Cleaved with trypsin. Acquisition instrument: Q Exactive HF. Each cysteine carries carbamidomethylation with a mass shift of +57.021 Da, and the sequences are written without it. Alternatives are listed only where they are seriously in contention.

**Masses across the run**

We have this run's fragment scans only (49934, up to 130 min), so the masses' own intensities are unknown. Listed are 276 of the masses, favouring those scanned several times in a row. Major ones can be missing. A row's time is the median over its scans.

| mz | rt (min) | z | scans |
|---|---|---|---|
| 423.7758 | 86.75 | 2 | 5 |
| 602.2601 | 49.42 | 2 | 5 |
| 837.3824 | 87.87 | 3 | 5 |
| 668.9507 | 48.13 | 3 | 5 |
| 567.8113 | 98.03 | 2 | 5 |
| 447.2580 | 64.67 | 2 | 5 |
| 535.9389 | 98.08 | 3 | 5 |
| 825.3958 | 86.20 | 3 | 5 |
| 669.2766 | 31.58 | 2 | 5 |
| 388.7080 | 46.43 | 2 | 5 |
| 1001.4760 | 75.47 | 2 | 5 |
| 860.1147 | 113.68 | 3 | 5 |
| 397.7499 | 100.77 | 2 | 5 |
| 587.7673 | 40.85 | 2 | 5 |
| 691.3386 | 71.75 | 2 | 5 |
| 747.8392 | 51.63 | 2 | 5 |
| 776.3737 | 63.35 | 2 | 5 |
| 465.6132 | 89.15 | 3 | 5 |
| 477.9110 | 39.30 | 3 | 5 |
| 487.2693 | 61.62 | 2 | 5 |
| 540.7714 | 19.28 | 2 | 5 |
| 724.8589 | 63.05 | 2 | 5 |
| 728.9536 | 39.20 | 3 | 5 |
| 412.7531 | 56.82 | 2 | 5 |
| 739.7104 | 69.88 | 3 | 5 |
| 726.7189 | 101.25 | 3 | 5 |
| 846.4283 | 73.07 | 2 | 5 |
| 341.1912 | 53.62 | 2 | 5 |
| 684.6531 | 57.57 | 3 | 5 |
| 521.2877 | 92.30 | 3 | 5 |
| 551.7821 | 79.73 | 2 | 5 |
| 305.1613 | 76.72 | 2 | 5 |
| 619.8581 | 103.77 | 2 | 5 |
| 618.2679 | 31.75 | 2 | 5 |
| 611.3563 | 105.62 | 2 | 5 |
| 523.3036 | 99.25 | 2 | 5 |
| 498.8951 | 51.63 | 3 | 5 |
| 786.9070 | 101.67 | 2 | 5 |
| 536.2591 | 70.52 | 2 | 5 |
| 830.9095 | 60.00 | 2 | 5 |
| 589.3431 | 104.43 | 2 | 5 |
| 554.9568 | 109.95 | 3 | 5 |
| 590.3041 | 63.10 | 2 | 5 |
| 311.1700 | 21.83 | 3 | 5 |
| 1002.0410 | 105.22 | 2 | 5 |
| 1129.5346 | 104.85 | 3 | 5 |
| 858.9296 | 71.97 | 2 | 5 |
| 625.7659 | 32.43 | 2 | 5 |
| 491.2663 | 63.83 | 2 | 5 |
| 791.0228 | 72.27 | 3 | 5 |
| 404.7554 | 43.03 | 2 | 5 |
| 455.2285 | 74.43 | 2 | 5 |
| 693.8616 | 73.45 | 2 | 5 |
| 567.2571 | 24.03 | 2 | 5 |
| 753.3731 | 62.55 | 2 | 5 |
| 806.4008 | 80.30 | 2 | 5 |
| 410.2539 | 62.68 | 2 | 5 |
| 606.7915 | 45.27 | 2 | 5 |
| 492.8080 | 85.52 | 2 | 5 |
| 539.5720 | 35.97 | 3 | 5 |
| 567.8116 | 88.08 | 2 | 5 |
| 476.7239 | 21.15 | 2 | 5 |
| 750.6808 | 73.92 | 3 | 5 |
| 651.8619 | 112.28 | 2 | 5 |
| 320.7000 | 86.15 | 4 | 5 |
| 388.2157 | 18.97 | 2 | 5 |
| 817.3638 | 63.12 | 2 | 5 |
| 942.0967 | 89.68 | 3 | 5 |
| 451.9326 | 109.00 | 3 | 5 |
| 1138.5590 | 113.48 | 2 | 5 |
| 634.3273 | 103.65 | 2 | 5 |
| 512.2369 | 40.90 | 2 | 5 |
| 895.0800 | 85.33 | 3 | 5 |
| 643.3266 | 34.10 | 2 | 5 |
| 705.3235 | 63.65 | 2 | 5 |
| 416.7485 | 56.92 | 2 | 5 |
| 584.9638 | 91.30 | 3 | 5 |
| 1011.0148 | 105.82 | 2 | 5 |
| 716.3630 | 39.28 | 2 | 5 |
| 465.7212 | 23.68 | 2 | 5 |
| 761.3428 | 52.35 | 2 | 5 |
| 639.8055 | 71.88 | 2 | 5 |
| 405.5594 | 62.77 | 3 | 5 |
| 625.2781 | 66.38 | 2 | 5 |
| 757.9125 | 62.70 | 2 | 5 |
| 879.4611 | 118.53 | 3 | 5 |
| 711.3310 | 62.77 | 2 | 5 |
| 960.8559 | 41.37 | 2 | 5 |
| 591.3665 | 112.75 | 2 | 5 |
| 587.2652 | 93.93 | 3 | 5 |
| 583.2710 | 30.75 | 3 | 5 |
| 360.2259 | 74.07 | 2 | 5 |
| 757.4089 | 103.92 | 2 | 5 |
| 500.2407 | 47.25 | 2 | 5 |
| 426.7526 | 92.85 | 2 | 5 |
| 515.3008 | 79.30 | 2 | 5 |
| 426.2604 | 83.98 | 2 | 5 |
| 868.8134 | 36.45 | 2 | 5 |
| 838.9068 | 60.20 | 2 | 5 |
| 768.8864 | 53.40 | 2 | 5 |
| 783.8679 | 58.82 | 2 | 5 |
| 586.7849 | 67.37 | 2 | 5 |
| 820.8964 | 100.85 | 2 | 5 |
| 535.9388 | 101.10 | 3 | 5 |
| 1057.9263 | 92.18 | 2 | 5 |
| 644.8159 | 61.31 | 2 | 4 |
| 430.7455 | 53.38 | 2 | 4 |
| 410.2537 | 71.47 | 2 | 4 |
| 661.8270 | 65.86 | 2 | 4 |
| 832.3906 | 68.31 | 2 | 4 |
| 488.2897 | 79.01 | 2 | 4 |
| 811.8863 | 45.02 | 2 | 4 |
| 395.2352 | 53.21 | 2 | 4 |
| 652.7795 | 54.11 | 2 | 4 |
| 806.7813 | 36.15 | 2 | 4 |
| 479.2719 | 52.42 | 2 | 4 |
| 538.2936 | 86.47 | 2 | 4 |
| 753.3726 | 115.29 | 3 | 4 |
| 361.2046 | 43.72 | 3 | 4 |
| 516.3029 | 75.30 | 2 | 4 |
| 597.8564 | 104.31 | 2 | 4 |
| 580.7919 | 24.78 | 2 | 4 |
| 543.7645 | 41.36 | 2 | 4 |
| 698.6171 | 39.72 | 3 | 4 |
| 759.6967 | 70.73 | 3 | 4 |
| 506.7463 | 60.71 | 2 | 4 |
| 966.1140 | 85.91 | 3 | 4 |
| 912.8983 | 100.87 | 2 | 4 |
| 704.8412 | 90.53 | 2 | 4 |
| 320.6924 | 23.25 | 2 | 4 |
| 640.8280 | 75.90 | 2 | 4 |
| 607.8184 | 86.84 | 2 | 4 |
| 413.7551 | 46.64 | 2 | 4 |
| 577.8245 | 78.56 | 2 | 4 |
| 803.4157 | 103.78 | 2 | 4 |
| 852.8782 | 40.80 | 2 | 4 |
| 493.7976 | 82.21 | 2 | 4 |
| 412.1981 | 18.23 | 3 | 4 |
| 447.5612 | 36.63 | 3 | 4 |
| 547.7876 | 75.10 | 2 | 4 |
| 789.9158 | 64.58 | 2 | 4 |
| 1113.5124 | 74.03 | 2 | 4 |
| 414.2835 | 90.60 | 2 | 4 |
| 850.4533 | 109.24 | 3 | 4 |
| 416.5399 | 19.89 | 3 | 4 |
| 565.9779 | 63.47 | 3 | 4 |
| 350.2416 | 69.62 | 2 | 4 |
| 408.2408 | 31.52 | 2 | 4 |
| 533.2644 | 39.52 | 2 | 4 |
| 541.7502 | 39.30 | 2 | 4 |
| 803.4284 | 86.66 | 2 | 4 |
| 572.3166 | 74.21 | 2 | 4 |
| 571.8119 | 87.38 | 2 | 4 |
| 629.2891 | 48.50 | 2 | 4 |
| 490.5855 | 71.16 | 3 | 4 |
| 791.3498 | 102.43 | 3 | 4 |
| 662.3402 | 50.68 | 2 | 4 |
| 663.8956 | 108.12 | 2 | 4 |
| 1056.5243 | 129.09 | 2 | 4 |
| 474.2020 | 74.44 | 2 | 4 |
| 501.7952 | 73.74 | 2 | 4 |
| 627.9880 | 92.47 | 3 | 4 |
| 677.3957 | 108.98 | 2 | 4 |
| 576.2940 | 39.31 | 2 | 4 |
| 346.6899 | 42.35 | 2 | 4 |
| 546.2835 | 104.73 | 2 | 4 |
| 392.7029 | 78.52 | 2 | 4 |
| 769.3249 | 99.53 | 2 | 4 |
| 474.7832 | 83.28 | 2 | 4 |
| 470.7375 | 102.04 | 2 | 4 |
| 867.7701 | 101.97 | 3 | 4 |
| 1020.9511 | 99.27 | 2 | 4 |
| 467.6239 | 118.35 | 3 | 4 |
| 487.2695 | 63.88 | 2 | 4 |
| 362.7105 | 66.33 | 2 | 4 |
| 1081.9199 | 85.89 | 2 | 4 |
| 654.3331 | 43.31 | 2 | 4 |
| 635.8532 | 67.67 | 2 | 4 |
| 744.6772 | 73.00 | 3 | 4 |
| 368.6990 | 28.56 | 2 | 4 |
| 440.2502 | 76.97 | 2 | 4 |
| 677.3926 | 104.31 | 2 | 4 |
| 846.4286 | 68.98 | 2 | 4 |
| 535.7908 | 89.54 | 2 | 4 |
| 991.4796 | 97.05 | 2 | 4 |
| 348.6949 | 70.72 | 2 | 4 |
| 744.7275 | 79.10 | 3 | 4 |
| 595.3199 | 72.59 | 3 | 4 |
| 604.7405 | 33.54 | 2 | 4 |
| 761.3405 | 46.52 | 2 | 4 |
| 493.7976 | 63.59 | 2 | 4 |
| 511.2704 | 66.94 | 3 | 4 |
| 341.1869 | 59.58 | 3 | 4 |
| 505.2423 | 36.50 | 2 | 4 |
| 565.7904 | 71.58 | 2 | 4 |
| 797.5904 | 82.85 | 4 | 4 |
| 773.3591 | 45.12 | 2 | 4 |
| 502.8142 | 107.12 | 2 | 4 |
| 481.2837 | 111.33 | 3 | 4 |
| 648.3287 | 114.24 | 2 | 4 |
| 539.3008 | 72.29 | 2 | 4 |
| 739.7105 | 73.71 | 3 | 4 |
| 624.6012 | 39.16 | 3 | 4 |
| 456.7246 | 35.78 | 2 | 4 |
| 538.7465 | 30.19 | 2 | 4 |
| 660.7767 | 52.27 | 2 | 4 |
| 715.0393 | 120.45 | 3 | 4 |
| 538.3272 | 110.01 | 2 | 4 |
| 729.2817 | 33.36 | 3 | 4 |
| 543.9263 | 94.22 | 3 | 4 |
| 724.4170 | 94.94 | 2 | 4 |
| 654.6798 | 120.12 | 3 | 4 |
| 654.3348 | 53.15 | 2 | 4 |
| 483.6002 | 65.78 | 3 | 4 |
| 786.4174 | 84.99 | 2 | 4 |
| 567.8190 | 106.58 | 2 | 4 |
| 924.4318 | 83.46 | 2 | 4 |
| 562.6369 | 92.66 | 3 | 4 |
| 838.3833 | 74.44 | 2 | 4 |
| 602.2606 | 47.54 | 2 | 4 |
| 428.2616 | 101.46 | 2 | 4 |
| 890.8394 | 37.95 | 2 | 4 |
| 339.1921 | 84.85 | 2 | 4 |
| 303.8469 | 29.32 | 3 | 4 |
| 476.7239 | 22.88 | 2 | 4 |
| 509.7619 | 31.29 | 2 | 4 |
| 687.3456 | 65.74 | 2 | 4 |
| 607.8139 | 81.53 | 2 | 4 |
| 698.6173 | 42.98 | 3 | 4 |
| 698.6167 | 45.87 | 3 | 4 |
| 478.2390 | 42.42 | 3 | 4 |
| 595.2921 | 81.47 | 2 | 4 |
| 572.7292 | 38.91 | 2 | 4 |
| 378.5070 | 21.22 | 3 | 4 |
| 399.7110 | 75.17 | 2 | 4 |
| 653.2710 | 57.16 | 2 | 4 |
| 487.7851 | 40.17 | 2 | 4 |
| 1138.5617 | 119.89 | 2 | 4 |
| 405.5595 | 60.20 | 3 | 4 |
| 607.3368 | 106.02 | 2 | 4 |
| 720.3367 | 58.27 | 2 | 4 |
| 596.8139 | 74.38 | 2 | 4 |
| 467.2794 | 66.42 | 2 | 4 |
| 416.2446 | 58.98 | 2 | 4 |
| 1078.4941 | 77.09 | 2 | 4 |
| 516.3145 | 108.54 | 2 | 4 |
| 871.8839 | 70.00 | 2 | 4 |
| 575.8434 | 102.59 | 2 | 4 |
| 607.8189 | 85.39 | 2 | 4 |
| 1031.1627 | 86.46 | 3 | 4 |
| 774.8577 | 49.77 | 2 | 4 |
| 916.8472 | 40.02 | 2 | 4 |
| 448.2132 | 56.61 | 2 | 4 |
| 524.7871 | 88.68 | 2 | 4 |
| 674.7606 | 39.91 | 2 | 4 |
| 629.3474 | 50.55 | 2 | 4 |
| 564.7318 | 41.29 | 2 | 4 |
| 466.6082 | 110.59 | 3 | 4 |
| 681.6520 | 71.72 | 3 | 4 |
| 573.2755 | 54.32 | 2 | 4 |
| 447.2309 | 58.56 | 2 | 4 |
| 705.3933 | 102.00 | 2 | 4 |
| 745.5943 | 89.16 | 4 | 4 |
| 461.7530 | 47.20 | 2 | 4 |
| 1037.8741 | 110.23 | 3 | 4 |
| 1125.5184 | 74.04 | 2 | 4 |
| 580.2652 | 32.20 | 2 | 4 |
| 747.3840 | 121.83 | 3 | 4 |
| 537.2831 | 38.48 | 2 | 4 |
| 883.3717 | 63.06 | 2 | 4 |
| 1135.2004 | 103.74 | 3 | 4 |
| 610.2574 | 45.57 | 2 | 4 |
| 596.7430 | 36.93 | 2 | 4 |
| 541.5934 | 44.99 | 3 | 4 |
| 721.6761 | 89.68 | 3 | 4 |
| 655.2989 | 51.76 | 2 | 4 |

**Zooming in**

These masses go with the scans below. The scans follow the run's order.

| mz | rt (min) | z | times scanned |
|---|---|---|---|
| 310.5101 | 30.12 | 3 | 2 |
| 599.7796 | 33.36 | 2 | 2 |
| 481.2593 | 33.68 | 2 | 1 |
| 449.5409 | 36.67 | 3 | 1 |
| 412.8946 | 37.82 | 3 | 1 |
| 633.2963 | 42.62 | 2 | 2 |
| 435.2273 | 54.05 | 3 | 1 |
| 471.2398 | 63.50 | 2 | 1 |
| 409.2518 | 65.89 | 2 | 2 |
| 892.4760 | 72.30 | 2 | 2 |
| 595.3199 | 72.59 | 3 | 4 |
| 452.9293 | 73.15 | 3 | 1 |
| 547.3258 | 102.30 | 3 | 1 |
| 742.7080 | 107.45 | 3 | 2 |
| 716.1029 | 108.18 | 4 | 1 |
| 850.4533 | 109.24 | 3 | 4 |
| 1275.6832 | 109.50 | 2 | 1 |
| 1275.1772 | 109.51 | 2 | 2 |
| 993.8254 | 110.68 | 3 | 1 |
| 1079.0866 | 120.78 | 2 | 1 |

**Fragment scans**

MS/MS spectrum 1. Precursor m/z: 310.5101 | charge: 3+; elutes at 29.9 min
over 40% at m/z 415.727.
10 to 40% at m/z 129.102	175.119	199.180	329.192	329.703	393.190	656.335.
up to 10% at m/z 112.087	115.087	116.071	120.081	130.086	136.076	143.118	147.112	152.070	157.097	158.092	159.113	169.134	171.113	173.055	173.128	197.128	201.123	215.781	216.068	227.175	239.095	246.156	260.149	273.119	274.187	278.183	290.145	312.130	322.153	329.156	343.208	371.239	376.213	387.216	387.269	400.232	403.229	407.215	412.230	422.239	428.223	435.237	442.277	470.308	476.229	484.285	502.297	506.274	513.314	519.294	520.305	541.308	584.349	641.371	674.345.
Assigned peaks: [(112.087, "immonium R-17"), (129.102, "a2"), (157.097, "b2"), (158.092, "y1-17"), (173.055, "int. GD"), (175.119, "y1"), (273.119, "y2-17"), (290.145, "y2"), (329.156, "int. GDR"), (329.703, "y5^2+"), (387.216, "y6^2+"), (400.232, "a4"), (403.229, "y3"), (407.215, "y7-17^2+"), (415.727, "y7^2+"), (428.223, "b4"), (484.285, "y4-18"), (502.297, "y4"), (641.371, "y5-17")]
Candidate peptides:
1) VGDRVIDR, 0.99

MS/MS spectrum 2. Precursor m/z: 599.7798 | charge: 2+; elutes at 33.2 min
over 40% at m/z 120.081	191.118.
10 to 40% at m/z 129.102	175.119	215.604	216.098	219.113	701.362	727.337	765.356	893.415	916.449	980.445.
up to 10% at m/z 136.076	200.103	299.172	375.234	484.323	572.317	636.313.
Assigned peaks: [(120.081, "immonium F"), (175.119, "y1"), (191.118, "a2"), (216.098, "int. SQ"), (219.113, "b2"), (375.234, "y3"), (572.317, "y5-64"), (636.313, "y5"), (701.362, "y6-64"), (765.356, "y6"), (893.415, "y7"), (916.449, "y8-64"), (980.445, "y8")]
Candidate peptides:
1) FASQENM[Oxidation]VTR, 0.99

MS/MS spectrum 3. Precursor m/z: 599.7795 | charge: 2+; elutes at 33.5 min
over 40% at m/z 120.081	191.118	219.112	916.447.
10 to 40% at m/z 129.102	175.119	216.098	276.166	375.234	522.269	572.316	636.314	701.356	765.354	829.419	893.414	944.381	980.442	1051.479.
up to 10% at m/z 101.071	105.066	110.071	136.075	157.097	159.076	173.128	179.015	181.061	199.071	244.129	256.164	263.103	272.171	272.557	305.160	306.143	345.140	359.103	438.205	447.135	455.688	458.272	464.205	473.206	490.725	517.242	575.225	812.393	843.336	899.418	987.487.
The same precursor as scan 2 and at about the same time. Shared peaks include scan 2's b2, y1, y3, y5, y6, y7 and y8.
Assigned peaks: [(101.071, "immonium Q"), (120.081, "immonium F"), (159.076, "int. AS"), (175.119, "y1"), (191.118, "a2"), (216.098, "int. SQ"), (219.112, "b2"), (276.166, "y2"), (306.143, "b3"), (345.140, "int. SQE"), (375.234, "y3"), (438.205, "y7-18^2+"), (458.272, "y4-64"), (490.725, "y8^2+"), (517.242, "y9-18^2+"), (522.269, "y4"), (572.316, "y5-64"), (636.314, "y5"), (701.356, "y6-64"), (765.354, "y6"), (829.419, "y7-64"), (893.414, "y7"), (916.447, "y8-64"), (980.442, "y8"), (987.487, "y9-64"), (1051.479, "y9")]
Candidate peptides:
1) FASQENM[Oxidation]VTR, 0.99

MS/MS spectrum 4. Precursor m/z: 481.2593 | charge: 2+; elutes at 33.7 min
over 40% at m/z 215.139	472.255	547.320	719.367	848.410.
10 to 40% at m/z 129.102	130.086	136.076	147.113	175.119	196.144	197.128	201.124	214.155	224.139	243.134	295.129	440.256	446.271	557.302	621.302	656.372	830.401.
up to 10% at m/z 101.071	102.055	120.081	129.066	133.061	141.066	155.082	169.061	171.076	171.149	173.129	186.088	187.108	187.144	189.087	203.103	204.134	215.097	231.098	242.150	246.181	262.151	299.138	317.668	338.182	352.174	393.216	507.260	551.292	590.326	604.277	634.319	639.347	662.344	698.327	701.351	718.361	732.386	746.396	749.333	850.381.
Assigned peaks: [(101.071, "a1"), (129.102, "y1-18"), (130.086, "y1-17"), (147.113, "y1"), (214.155, "a2"), (224.139, "b2-18"), (242.150, "b2"), (246.181, "y2"), (352.174, "y6-17^2+"), (393.216, "y3"), (472.255, "prec-18^2+"), (507.260, "y4"), (551.292, "b5-18"), (557.302, "y5-64"), (604.277, "y5-17"), (621.302, "y5"), (656.372, "y6-64"), (698.327, "b6-18")]
Candidate peptides:
1) QLVNNM[Oxidation]VK, 0.95

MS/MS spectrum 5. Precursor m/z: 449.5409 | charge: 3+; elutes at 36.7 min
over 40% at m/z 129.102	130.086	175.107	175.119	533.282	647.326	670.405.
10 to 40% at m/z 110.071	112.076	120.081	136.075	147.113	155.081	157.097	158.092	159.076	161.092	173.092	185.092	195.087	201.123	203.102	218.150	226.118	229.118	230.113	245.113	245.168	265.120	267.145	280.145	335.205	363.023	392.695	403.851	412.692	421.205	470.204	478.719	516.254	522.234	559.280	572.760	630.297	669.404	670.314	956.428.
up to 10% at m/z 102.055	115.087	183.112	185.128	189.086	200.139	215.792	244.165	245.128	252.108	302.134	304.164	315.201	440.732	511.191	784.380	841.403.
Assigned peaks: [(110.071, "immonium H"), (120.081, "immonium F"), (175.107, "a2"), (185.092, "b2-18"), (203.102, "b2"), (267.145, "y4^2+"), (392.695, "y6^2+"), (412.692, "y7-17^2+"), (421.205, "y7^2+"), (470.204, "y8-17^2+"), (478.719, "y8^2+"), (516.254, "y4-17"), (522.234, "y9^2+"), (533.282, "y4"), (572.760, "y10^2+"), (630.297, "y5-17"), (647.326, "y5"), (784.380, "y6"), (841.403, "y7"), (956.428, "y8")]
Candidate peptides:
1) TTTSN[Deamidated]GHNPFRN, 0.99

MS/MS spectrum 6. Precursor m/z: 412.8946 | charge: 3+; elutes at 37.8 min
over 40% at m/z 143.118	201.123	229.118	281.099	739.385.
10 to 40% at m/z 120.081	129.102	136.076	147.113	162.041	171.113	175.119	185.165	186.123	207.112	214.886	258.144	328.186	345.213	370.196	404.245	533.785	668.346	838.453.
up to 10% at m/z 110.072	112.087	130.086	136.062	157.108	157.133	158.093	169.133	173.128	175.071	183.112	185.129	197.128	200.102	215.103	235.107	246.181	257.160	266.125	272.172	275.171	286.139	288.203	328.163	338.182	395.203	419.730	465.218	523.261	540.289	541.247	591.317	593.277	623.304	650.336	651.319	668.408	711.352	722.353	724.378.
Assigned peaks: [(110.072, "immonium H"), (129.102, "y1-18"), (130.086, "y1-17"), (143.118, "a2"), (147.113, "y1"), (171.113, "b2"), (257.160, "y2-18"), (258.144, "a3"), (275.171, "y2"), (286.139, "b3"), (328.163, "int. AQQ"), (328.186, "int. VDL"), (370.196, "y6^2+"), (395.203, "y3-17"), (419.730, "y7^2+"), (465.218, "int. AQQH"), (523.261, "y4-17"), (533.785, "y9^2+"), (540.289, "y4"), (651.319, "y5-17"), (668.346, "y5"), (722.353, "y6-17"), (739.385, "y6"), (838.453, "y7")]
Candidate peptides:
1) AVDLVAQQHQK, 0.99

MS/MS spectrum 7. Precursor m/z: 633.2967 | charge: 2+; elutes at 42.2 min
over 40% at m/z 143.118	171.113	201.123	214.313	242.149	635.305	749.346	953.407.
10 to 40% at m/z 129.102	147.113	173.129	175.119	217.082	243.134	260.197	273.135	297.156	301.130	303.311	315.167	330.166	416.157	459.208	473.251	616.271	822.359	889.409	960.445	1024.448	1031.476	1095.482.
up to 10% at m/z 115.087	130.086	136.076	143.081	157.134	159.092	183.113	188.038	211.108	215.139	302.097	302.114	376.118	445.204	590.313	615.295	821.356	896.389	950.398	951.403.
Assigned peaks: [(115.087, "int. AA-28"), (129.102, "y1-18"), (130.086, "y1-17"), (143.081, "int. AA"), (143.118, "a2"), (147.113, "y1"), (171.113, "b2"), (242.149, "b3"), (260.197, "y2"), (376.118, "int. PM[Dioxidation]D"), (416.157, "int. GM[Oxidation]NP"), (635.305, "y5"), (749.346, "y6"), (889.409, "y8-64"), (896.389, "y7"), (953.407, "y8"), (960.445, "y9-64"), (1024.448, "y9"), (1031.476, "y10-64"), (1095.482, "y10")]
Candidate peptides:
1) AVAAGM[Oxidation]NPM[Dioxidation]DLK, 0.85
2) something unlisted, 0.15

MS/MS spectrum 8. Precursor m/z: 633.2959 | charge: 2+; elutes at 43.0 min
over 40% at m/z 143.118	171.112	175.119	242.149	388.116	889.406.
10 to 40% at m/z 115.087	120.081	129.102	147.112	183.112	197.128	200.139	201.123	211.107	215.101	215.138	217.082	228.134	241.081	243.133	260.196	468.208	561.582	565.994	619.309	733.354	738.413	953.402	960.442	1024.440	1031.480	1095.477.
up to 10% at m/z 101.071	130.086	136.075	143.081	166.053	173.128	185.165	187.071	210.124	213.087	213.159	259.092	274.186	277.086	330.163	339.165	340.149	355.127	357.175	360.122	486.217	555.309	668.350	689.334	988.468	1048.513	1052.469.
The same precursor as scan 7. A modification may sit on another residue here, which would move the fragments between the two sites. The peaks in common include that scan's b2, b3, y1, y2, y8, y9 and y10.
Assigned peaks: [(129.102, "y1-18"), (130.086, "y1-17"), (143.118, "a2"), (147.112, "y1"), (171.112, "b2"), (242.149, "b3"), (260.196, "y2"), (360.122, "int. PM[Oxidation]D"), (555.309, "y5-64"), (619.309, "y5"), (733.354, "y6"), (889.406, "y8-64"), (953.402, "y8"), (960.442, "y9-64"), (1024.440, "y9"), (1031.480, "y10-64"), (1095.477, "y10")]
Candidate peptides:
1) AVAAGM[Dioxidation]NPM[Oxidation]DLK, 0.80
2) AVAAGM[Dioxidation]NP[Oxidation]MDLK, 0.05

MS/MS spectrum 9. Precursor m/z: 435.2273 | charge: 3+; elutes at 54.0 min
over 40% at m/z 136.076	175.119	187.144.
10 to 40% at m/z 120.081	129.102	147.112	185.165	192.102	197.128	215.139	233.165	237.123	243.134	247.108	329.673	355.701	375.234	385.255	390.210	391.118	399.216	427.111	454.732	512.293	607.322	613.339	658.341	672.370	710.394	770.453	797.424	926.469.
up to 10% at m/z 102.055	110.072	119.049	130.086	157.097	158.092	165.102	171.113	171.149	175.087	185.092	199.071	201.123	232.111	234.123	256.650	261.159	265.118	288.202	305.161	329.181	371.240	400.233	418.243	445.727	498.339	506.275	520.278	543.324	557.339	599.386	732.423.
Assigned peaks: [(102.055, "immonium E"), (110.072, "immonium H"), (136.076, "immonium Y"), (157.097, "int. SP-28"), (158.092, "y1-17"), (175.119, "y1"), (185.092, "int. SP"), (187.144, "int. TL-28"), (197.128, "int. TL-18"), (201.123, "int. SL"), (215.139, "int. TL"), (237.123, "a2"), (243.134, "int. LE"), (247.108, "b2-18"), (256.650, "y4^2+"), (265.118, "b2"), (288.202, "y2"), (355.701, "y6^2+"), (375.234, "y3"), (390.210, "y7-18^2+"), (399.216, "y7^2+"), (454.732, "y8-18^2+"), (512.293, "y4"), (520.278, "y9^2+"), (613.339, "y5"), (710.394, "y6"), (797.424, "y7"), (926.469, "y8")]
Candidate peptides:
1) YTLESPTHSLR, 0.99

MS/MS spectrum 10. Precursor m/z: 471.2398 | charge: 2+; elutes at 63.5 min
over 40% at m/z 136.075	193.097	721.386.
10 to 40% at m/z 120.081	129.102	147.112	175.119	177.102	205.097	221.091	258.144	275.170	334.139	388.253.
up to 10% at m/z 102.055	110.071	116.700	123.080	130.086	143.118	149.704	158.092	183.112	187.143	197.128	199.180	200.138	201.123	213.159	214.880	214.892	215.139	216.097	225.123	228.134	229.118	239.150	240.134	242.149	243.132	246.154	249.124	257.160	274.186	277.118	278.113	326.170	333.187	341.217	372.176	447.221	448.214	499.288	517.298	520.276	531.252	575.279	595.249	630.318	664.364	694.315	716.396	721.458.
Assigned peaks: [(102.055, "immonium E"), (120.081, "immonium F"), (129.102, "y1-18"), (130.086, "y1-17"), (136.075, "immonium Y"), (147.112, "y1"), (177.102, "int. GF-28"), (193.097, "a2"), (205.097, "int. GF"), (215.139, "int. EI-28"), (221.091, "b2"), (225.123, "int. EI-18"), (242.149, "int. IQ"), (243.132, "int. EI"), (249.124, "int. FE-28"), (257.160, "y2-18"), (258.144, "y2-17"), (275.170, "y2"), (277.118, "int. FE"), (278.113, "b3"), (334.139, "int. GFE"), (388.253, "y3"), (447.221, "int. GFEI"), (499.288, "y4-18"), (517.298, "y4"), (664.364, "y5"), (721.386, "y6")]
Candidate peptides:
1) GYGFEIQK, 0.99
Probable second peptide in the scan: KYDIPVVM[Oxidation]DSAR [z=3] - y1 175.119, y2 246.154, y3 333.187, y4 448.214, b4 520.276, y5 595.249, y6 694.315, b6 716.396

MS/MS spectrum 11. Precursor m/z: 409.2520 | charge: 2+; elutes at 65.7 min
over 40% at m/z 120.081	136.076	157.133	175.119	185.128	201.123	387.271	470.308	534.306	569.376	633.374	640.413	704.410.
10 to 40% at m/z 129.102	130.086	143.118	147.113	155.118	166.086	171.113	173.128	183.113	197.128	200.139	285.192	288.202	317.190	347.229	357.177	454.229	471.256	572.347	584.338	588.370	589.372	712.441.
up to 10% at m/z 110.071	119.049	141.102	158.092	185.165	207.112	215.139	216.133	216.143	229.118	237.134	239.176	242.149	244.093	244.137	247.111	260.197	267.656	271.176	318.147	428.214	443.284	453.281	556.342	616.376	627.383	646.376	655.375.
Assigned peaks: [(157.133, "a2"), (158.092, "y1-17"), (175.119, "y1"), (185.128, "b2"), (267.656, "y4^2+"), (271.176, "y2-17"), (285.192, "y5-64^2+"), (288.202, "y2"), (317.190, "y5^2+"), (318.147, "int. AVM[Oxidation]"), (387.271, "y3"), (470.308, "y4-64"), (534.306, "y4"), (569.376, "y5-64"), (633.374, "y5"), (640.413, "y6-64"), (704.410, "y6")]
Candidate peptides:
1) LAVM[Oxidation]VLR, 0.99

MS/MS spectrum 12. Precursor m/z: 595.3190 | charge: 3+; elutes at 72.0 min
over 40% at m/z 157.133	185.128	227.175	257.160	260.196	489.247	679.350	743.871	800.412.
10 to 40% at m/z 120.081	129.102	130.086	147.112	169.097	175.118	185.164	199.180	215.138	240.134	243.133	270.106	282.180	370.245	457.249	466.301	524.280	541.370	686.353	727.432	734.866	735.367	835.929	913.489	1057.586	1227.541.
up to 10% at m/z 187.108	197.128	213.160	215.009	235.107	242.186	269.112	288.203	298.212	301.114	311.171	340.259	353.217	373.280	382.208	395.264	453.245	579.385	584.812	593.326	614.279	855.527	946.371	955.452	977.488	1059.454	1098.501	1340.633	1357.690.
Assigned peaks: [(129.102, "y1-18"), (130.086, "y1-17"), (147.112, "y1"), (157.133, "a2"), (169.097, "int. PA"), (185.128, "b2"), (199.180, "int. IL-28"), (215.138, "int. LE-28"), (227.175, "int. IL"), (242.186, "y2-18"), (243.133, "int. LE"), (260.196, "y2"), (282.180, "int. PAI"), (298.212, "b3"), (301.114, "int. GDQ"), (373.280, "y3"), (395.264, "int. PAIL"), (541.370, "y5"), (584.812, "y11-17^2+"), (593.326, "y11^2+"), (679.350, "y13^2+"), (727.432, "y7"), (734.866, "y14-18^2+"), (735.367, "y14-18^2+ M+1"), (743.871, "y14^2+"), (800.412, "y15^2+"), (835.929, "y16^2+"), (855.527, "y8"), (1057.586, "y10"), (1340.633, "b13"), (1357.690, "y13")]
Candidate peptides:
1) LALEGDQSDKGEPAILK, 0.99

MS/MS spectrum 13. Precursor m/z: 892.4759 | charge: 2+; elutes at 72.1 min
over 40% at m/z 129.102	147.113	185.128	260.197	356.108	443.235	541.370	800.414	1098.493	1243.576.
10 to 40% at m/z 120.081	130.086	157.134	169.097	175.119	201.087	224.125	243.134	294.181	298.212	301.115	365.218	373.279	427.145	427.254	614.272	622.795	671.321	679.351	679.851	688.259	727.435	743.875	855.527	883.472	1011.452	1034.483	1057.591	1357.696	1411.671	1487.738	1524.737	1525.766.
The same neutral mass as scan 12, in a different charge state and at about the same time. The peaks in common include scan 12's y5, y7, y8, y10, y13, y13^2+, y14^2+ and y15^2+.
Assigned peaks: [(129.102, "y1-18"), (130.086, "y1-17"), (147.113, "y1"), (157.134, "a2"), (169.097, "int. PA"), (185.128, "b2"), (243.134, "int. LE"), (260.197, "y2"), (298.212, "b3"), (301.115, "int. GDQ"), (373.279, "y3"), (427.254, "b4"), (541.370, "y5"), (679.351, "y13^2+"), (679.851, "y13^2+ M+1"), (727.435, "y7"), (743.875, "y14^2+"), (800.414, "y15^2+"), (855.527, "y8"), (883.472, "prec-18^2+"), (1057.591, "y10"), (1243.576, "b12"), (1357.696, "y13"), (1411.671, "b14"), (1524.737, "b15")]
Candidate peptides:
1) LALEGDQSDKGEPAILK, 0.99

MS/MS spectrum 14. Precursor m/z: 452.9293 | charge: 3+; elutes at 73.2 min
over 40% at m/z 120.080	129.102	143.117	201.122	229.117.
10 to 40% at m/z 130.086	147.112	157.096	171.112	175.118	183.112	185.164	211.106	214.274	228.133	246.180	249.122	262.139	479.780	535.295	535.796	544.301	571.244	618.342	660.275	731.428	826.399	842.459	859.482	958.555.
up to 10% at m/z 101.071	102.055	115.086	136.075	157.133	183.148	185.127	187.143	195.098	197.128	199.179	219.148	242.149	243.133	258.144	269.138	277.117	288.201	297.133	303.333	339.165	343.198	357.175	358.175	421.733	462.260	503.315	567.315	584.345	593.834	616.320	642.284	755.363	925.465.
Assigned peaks: [(101.071, "immonium Q"), (102.055, "immonium E"), (129.102, "y1-18"), (130.086, "y1-17"), (143.117, "a2"), (147.112, "y1"), (171.112, "b2"), (258.144, "y2-18"), (339.165, "int. EVQ-18"), (343.198, "int. DKV"), (357.175, "int. EVQ"), (421.733, "y7-17^2+"), (479.780, "y8^2+"), (503.315, "y4"), (535.295, "y9-18^2+"), (535.796, "y9-18^2+ M+1"), (544.301, "y9^2+"), (593.834, "y10^2+"), (618.342, "y5"), (731.428, "y6"), (842.459, "y7-17"), (859.482, "y7"), (958.555, "y8")]
Candidate peptides:
1) GLVEVQLDKVEK, 0.99

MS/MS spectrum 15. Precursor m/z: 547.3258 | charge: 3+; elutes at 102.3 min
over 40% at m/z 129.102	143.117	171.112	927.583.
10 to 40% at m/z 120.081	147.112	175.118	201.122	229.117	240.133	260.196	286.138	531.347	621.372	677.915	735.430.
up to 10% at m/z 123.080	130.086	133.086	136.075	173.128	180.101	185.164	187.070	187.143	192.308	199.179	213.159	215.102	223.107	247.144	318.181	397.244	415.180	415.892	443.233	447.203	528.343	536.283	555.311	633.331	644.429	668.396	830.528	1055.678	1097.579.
Assigned peaks: [(129.102, "y1-18"), (130.086, "y1-17"), (143.117, "a2"), (147.112, "y1"), (171.112, "b2"), (173.128, "int. LS-28"), (185.164, "int. VL-28"), (187.070, "int. GE"), (187.143, "y3^2+"), (201.122, "int. LS"), (213.159, "int. VL"), (215.102, "int. VD"), (229.117, "int. DL"), (260.196, "y2"), (286.138, "b3"), (397.244, "int. PSVL"), (415.180, "int. DLGE"), (528.343, "y10^2+"), (531.347, "y5"), (555.311, "b11^2+"), (621.372, "y12^2+"), (644.429, "y6"), (677.915, "y13^2+"), (735.430, "y14^2+"), (830.528, "y8"), (927.583, "y9"), (1055.678, "y10")]
Candidate peptides:
1) AVDLGEKPSVLSAILK, 0.99

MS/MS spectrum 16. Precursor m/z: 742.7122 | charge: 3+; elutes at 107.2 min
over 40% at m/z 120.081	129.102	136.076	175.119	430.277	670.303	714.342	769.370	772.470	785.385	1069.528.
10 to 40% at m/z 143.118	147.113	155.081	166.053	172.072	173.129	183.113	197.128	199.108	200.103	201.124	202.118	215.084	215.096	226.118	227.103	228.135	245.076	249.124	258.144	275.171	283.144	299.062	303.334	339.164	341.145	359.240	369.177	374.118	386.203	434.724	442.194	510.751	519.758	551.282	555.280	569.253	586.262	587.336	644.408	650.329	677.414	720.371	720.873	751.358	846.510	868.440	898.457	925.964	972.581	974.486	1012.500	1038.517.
Assigned peaks: [(120.081, "immonium F"), (129.102, "y1-18"), (136.076, "immonium Y"), (147.113, "y1"), (172.072, "int. GN"), (173.129, "int. VT-28"), (183.113, "int. VT-18"), (199.108, "b2"), (201.124, "int. VT"), (226.118, "int. PAG"), (228.135, "int. NL"), (258.144, "y2-17"), (275.171, "y2"), (341.145, "int. PAGD"), (386.203, "y3-18"), (442.194, "b5"), (551.282, "y4"), (555.280, "b6"), (569.253, "int. PAGDID"), (670.303, "b7"), (714.342, "y5"), (751.358, "b8-18"), (769.370, "b8"), (785.385, "y6"), (868.440, "b9"), (898.457, "y7"), (1012.500, "y8"), (1038.517, "b11-18"), (1069.528, "y9")]
Candidate peptides:
1) TPAGDIDVVTSVGNLAYFEQK via the M+2 peak, 0.99

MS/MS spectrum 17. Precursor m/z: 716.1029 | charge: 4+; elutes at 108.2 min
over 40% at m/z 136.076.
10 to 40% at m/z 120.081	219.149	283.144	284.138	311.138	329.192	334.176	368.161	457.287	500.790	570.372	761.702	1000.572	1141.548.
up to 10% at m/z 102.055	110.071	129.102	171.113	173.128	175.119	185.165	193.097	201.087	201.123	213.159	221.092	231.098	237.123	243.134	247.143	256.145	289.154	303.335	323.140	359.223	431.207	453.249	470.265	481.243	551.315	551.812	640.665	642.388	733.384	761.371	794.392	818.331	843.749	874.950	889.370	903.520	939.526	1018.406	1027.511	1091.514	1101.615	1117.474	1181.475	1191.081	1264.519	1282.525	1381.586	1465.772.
Assigned peaks: [(102.055, "immonium E"), (110.071, "immonium H"), (120.081, "immonium F"), (136.076, "immonium Y"), (171.113, "b2"), (173.128, "int. VT-28"), (175.119, "y1"), (193.097, "int. GY-28"), (201.087, "int. AE"), (201.123, "int. VT"), (219.149, "int. FV-28"), (221.092, "int. GY"), (231.098, "int. TE"), (247.143, "int. FV"), (256.145, "int. PW-28"), (283.144, "int. YF-28"), (284.138, "int. PW"), (311.138, "int. YF"), (329.192, "y3"), (334.176, "b3"), (359.223, "y6^2+"), (368.161, "int. GYF"), (431.207, "int. PWF"), (453.249, "a4"), (457.287, "y4"), (481.243, "b4"), (500.790, "y8^2+"), (551.315, "y9^2+"), (570.372, "y5"), (761.371, "y19^3+"), (794.392, "y20^3+"), (874.950, "y14^2+"), (903.520, "y7"), (1000.572, "y8"), (1101.615, "y9"), (1141.548, "y19^2+"), (1191.081, "y20^2+")]
Candidate peptides:
1) LGYFVTESSEHFAEYTPWFIKPGR, 0.99

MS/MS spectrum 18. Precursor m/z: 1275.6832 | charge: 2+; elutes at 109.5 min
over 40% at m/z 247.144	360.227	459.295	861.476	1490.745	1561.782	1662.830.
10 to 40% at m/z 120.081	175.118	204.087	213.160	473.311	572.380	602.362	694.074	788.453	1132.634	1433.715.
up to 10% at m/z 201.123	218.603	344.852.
Assigned peaks: [(120.081, "immonium F"), (175.118, "y1"), (201.123, "int. VT"), (213.160, "int. IV"), (247.144, "b2"), (360.227, "b3"), (459.295, "b4"), (473.311, "int. FIVL"), (572.380, "b5"), (602.362, "y6"), (788.453, "b7"), (861.476, "y9"), (1132.634, "y12"), (1433.715, "y15"), (1490.745, "y16"), (1561.782, "y17"), (1662.830, "y18")]
Candidate peptides:
1) VFIVLTDVTAGGN[Deamidated]ESAITSAGASLVR via the M+1 peak, 0.90

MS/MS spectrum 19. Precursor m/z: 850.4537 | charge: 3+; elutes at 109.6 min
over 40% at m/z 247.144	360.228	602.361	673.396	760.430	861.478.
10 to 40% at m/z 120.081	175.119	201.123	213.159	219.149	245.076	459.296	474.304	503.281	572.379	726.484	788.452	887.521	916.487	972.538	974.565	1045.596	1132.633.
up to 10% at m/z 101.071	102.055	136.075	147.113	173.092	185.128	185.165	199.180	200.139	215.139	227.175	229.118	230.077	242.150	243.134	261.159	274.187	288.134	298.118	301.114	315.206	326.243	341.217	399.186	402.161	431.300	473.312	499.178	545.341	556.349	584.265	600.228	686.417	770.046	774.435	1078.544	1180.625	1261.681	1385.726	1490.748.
Assigned peaks: [(102.055, "immonium E"), (120.081, "immonium F"), (173.092, "int. TA"), (175.119, "y1"), (185.128, "int. AI"), (185.165, "int. IV-28"), (201.123, "int. VT"), (213.159, "int. IV"), (215.139, "int. LT"), (219.149, "a2"), (230.077, "int. GGN[Deamidated]"), (245.076, "int. N[Deamidated]E"), (247.144, "b2"), (261.159, "int. FI"), (274.187, "y2"), (301.114, "int. AGGN[Deamidated]"), (326.243, "int. IVL"), (360.228, "b3"), (431.300, "a4"), (459.296, "b4"), (473.312, "int. FIVL"), (474.304, "y4"), (545.341, "y5"), (572.379, "b5"), (602.361, "y6"), (673.396, "y7"), (760.430, "y8"), (788.452, "b7"), (861.478, "y9"), (887.521, "b8"), (974.565, "y10"), (1045.596, "y11"), (1132.633, "y12"), (1261.681, "y13"), (1490.748, "y16")]
Candidate peptides:
1) VFIVLTDVTAGGN[Deamidated]ESAITSAGASLVR, 0.90

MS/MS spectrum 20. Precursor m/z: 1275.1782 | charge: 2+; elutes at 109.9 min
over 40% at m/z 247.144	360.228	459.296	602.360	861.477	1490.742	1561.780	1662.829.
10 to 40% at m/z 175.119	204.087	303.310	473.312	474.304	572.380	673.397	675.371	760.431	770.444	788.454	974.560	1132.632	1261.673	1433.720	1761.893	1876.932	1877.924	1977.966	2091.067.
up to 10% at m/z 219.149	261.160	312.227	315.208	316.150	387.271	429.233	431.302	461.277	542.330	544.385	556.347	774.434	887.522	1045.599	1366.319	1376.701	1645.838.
The same neutral mass as scan 19, at another charge and at about the same time. The peaks in common include scan 19's y7, y8, y9, y10, y11, y12, y13 and y16.
Assigned peaks: [(175.119, "y1"), (219.149, "a2"), (247.144, "b2"), (261.160, "int. FI"), (316.150, "int. TDV"), (360.228, "b3"), (387.271, "y3"), (429.233, "int. VLTD"), (431.302, "a4"), (459.296, "b4"), (473.312, "int. FIVL"), (474.304, "y4"), (544.385, "a5"), (572.380, "b5"), (602.360, "y6"), (673.397, "y7"), (760.431, "y8"), (770.444, "b7-18"), (788.454, "b7"), (861.477, "y9"), (887.522, "b8"), (974.560, "y10"), (1045.599, "y11"), (1132.632, "y12"), (1261.673, "y13"), (1376.701, "y14"), (1433.720, "y15"), (1490.742, "y16"), (1561.780, "y17"), (1662.829, "y18"), (1761.893, "y19"), (1977.966, "y21"), (2091.067, "y22")]
Candidate peptides:
1) VFIVLTDVTAGGN[Deamidated]ESAITSAGASLVR, 0.99

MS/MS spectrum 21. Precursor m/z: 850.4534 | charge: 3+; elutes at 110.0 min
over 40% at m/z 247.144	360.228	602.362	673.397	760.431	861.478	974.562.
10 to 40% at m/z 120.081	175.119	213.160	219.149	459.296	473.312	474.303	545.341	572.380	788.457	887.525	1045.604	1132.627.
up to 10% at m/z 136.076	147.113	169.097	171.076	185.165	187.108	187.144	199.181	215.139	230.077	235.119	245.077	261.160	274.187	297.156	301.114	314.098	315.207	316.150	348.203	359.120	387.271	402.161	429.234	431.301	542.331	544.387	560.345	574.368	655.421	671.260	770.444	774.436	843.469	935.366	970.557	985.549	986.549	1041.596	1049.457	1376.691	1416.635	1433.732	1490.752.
The same precursor as scan 19 and at about the same time. The peaks in common include that scan's y6, y7, y8, y9, y10, y11, y12 and y16.
Assigned peaks: [(120.081, "immonium F"), (175.119, "y1"), (185.165, "int. IV-28"), (187.144, "int. LT-28"), (213.160, "int. IV"), (215.139, "int. LT"), (219.149, "a2"), (230.077, "int. GGN[Deamidated]"), (245.077, "int. N[Deamidated]E"), (247.144, "b2"), (261.160, "int. FI"), (274.187, "y2"), (301.114, "int. AGGN[Deamidated]"), (316.150, "int. TDV"), (359.120, "int. GGN[Deamidated]E"), (360.228, "b3"), (387.271, "y3"), (429.234, "int. VLTD"), (431.301, "a4"), (459.296, "b4"), (473.312, "int. FIVL"), (474.303, "y4"), (544.387, "a5"), (545.341, "y5"), (572.380, "b5"), (602.362, "y6"), (655.421, "b6-18"), (673.397, "y7"), (760.431, "y8"), (770.444, "b7-18"), (788.457, "b7"), (843.469, "y9-18"), (861.478, "y9"), (887.525, "b8"), (970.557, "b9-18"), (974.562, "y10"), (1041.596, "b10-18"), (1045.604, "y11"), (1132.627, "y12"), (1376.691, "y14"), (1433.732, "y15"), (1490.752, "y16")]
Candidate peptides:
1) VFIVLTDVTAGGN[Deamidated]ESAITSAGASLVR, 0.95

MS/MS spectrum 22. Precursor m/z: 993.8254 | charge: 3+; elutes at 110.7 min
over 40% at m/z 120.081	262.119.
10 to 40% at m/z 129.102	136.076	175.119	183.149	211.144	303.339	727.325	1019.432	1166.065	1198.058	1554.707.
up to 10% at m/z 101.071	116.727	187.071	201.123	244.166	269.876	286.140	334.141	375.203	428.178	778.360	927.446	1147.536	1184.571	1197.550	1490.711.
Assigned peaks: [(101.071, "immonium Q"), (120.081, "immonium F"), (129.102, "y1-18"), (136.076, "immonium Y"), (183.149, "int. IP-28"), (187.071, "int. AD"), (211.144, "int. IP"), (262.119, "b2"), (375.203, "b3"), (428.178, "int. PDSQ"), (927.446, "y16^2+"), (1019.432, "y9"), (1147.536, "y10"), (1197.550, "y21^2+"), (1198.058, "y21^2+ M+1"), (1490.711, "y13-64"), (1554.707, "y13")]
Candidate peptides:
1) FNIPIPDSQIADIPFYKPADDTPEM[Oxidation]K via the M+1 peak, 0.75
2) FNIPIPDSQIADIPFYKPADDTP[Oxidation]EMK via the M+1 peak, 0.05
3) FNIPIPDSQIADIPFYKP[Oxidation]ADDTPEMK via the M+1 peak, 0.05

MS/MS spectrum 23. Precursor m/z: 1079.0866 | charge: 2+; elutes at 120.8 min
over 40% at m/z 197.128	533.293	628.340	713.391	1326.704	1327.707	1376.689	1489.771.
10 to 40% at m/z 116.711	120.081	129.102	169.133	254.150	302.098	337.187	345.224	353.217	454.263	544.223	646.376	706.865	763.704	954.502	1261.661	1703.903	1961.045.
Assigned peaks: [(129.102, "y1-18"), (169.133, "a2"), (197.128, "b2"), (254.150, "int. PVG"), (353.217, "b4"), (454.263, "b5"), (533.293, "y5"), (646.376, "y6"), (1261.661, "y12"), (1376.689, "y13"), (1489.771, "y14"), (1703.903, "y16"), (1961.045, "y19")]
Candidate peptides:
1) VPVGTTIIDSATQEVIGDLTK, 0.90

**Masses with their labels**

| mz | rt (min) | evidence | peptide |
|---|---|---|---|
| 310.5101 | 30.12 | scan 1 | VGDRVIDR |
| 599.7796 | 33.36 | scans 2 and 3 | FASQENM[Oxidation]VTR |
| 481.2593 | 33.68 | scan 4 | QLVNNM[Oxidation]VK |
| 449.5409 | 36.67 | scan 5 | TTTSN[Deamidated]GHNPFRN |
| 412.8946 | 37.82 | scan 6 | AVDLVAQQHQK |
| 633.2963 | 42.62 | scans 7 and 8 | AVAAGM[Oxidation]NPM[Dioxidation]DLK |
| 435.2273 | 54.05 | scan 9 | YTLESPTHSLR |
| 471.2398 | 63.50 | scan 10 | GYGFEIQK |
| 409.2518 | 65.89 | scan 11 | LAVM[Oxidation]VLR |
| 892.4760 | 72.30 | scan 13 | LALEGDQSDKGEPAILK |
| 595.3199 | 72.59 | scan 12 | LALEGDQSDKGEPAILK |
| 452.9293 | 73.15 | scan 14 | GLVEVQLDKVEK |
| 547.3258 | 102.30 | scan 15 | AVDLGEKPSVLSAILK |
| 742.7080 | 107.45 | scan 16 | TPAGDIDVVTSVGNLAYFEQK via the M+2 peak |
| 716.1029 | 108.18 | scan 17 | LGYFVTESSEHFAEYTPWFIKPGR |
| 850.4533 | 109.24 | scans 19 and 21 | VFIVLTDVTAGGN[Deamidated]ESAITSAGASLVR |
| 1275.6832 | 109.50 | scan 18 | VFIVLTDVTAGGN[Deamidated]ESAITSAGASLVR via the M+1 peak |
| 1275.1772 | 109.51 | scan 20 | VFIVLTDVTAGGN[Deamidated]ESAITSAGASLVR |
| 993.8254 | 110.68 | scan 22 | FNIPIPDSQIADIPFYKPADDTPEM[Oxidation]K via the M+1 peak (site uncertain) |
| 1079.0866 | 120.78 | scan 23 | VPVGTTIIDSATQEVIGDLTK |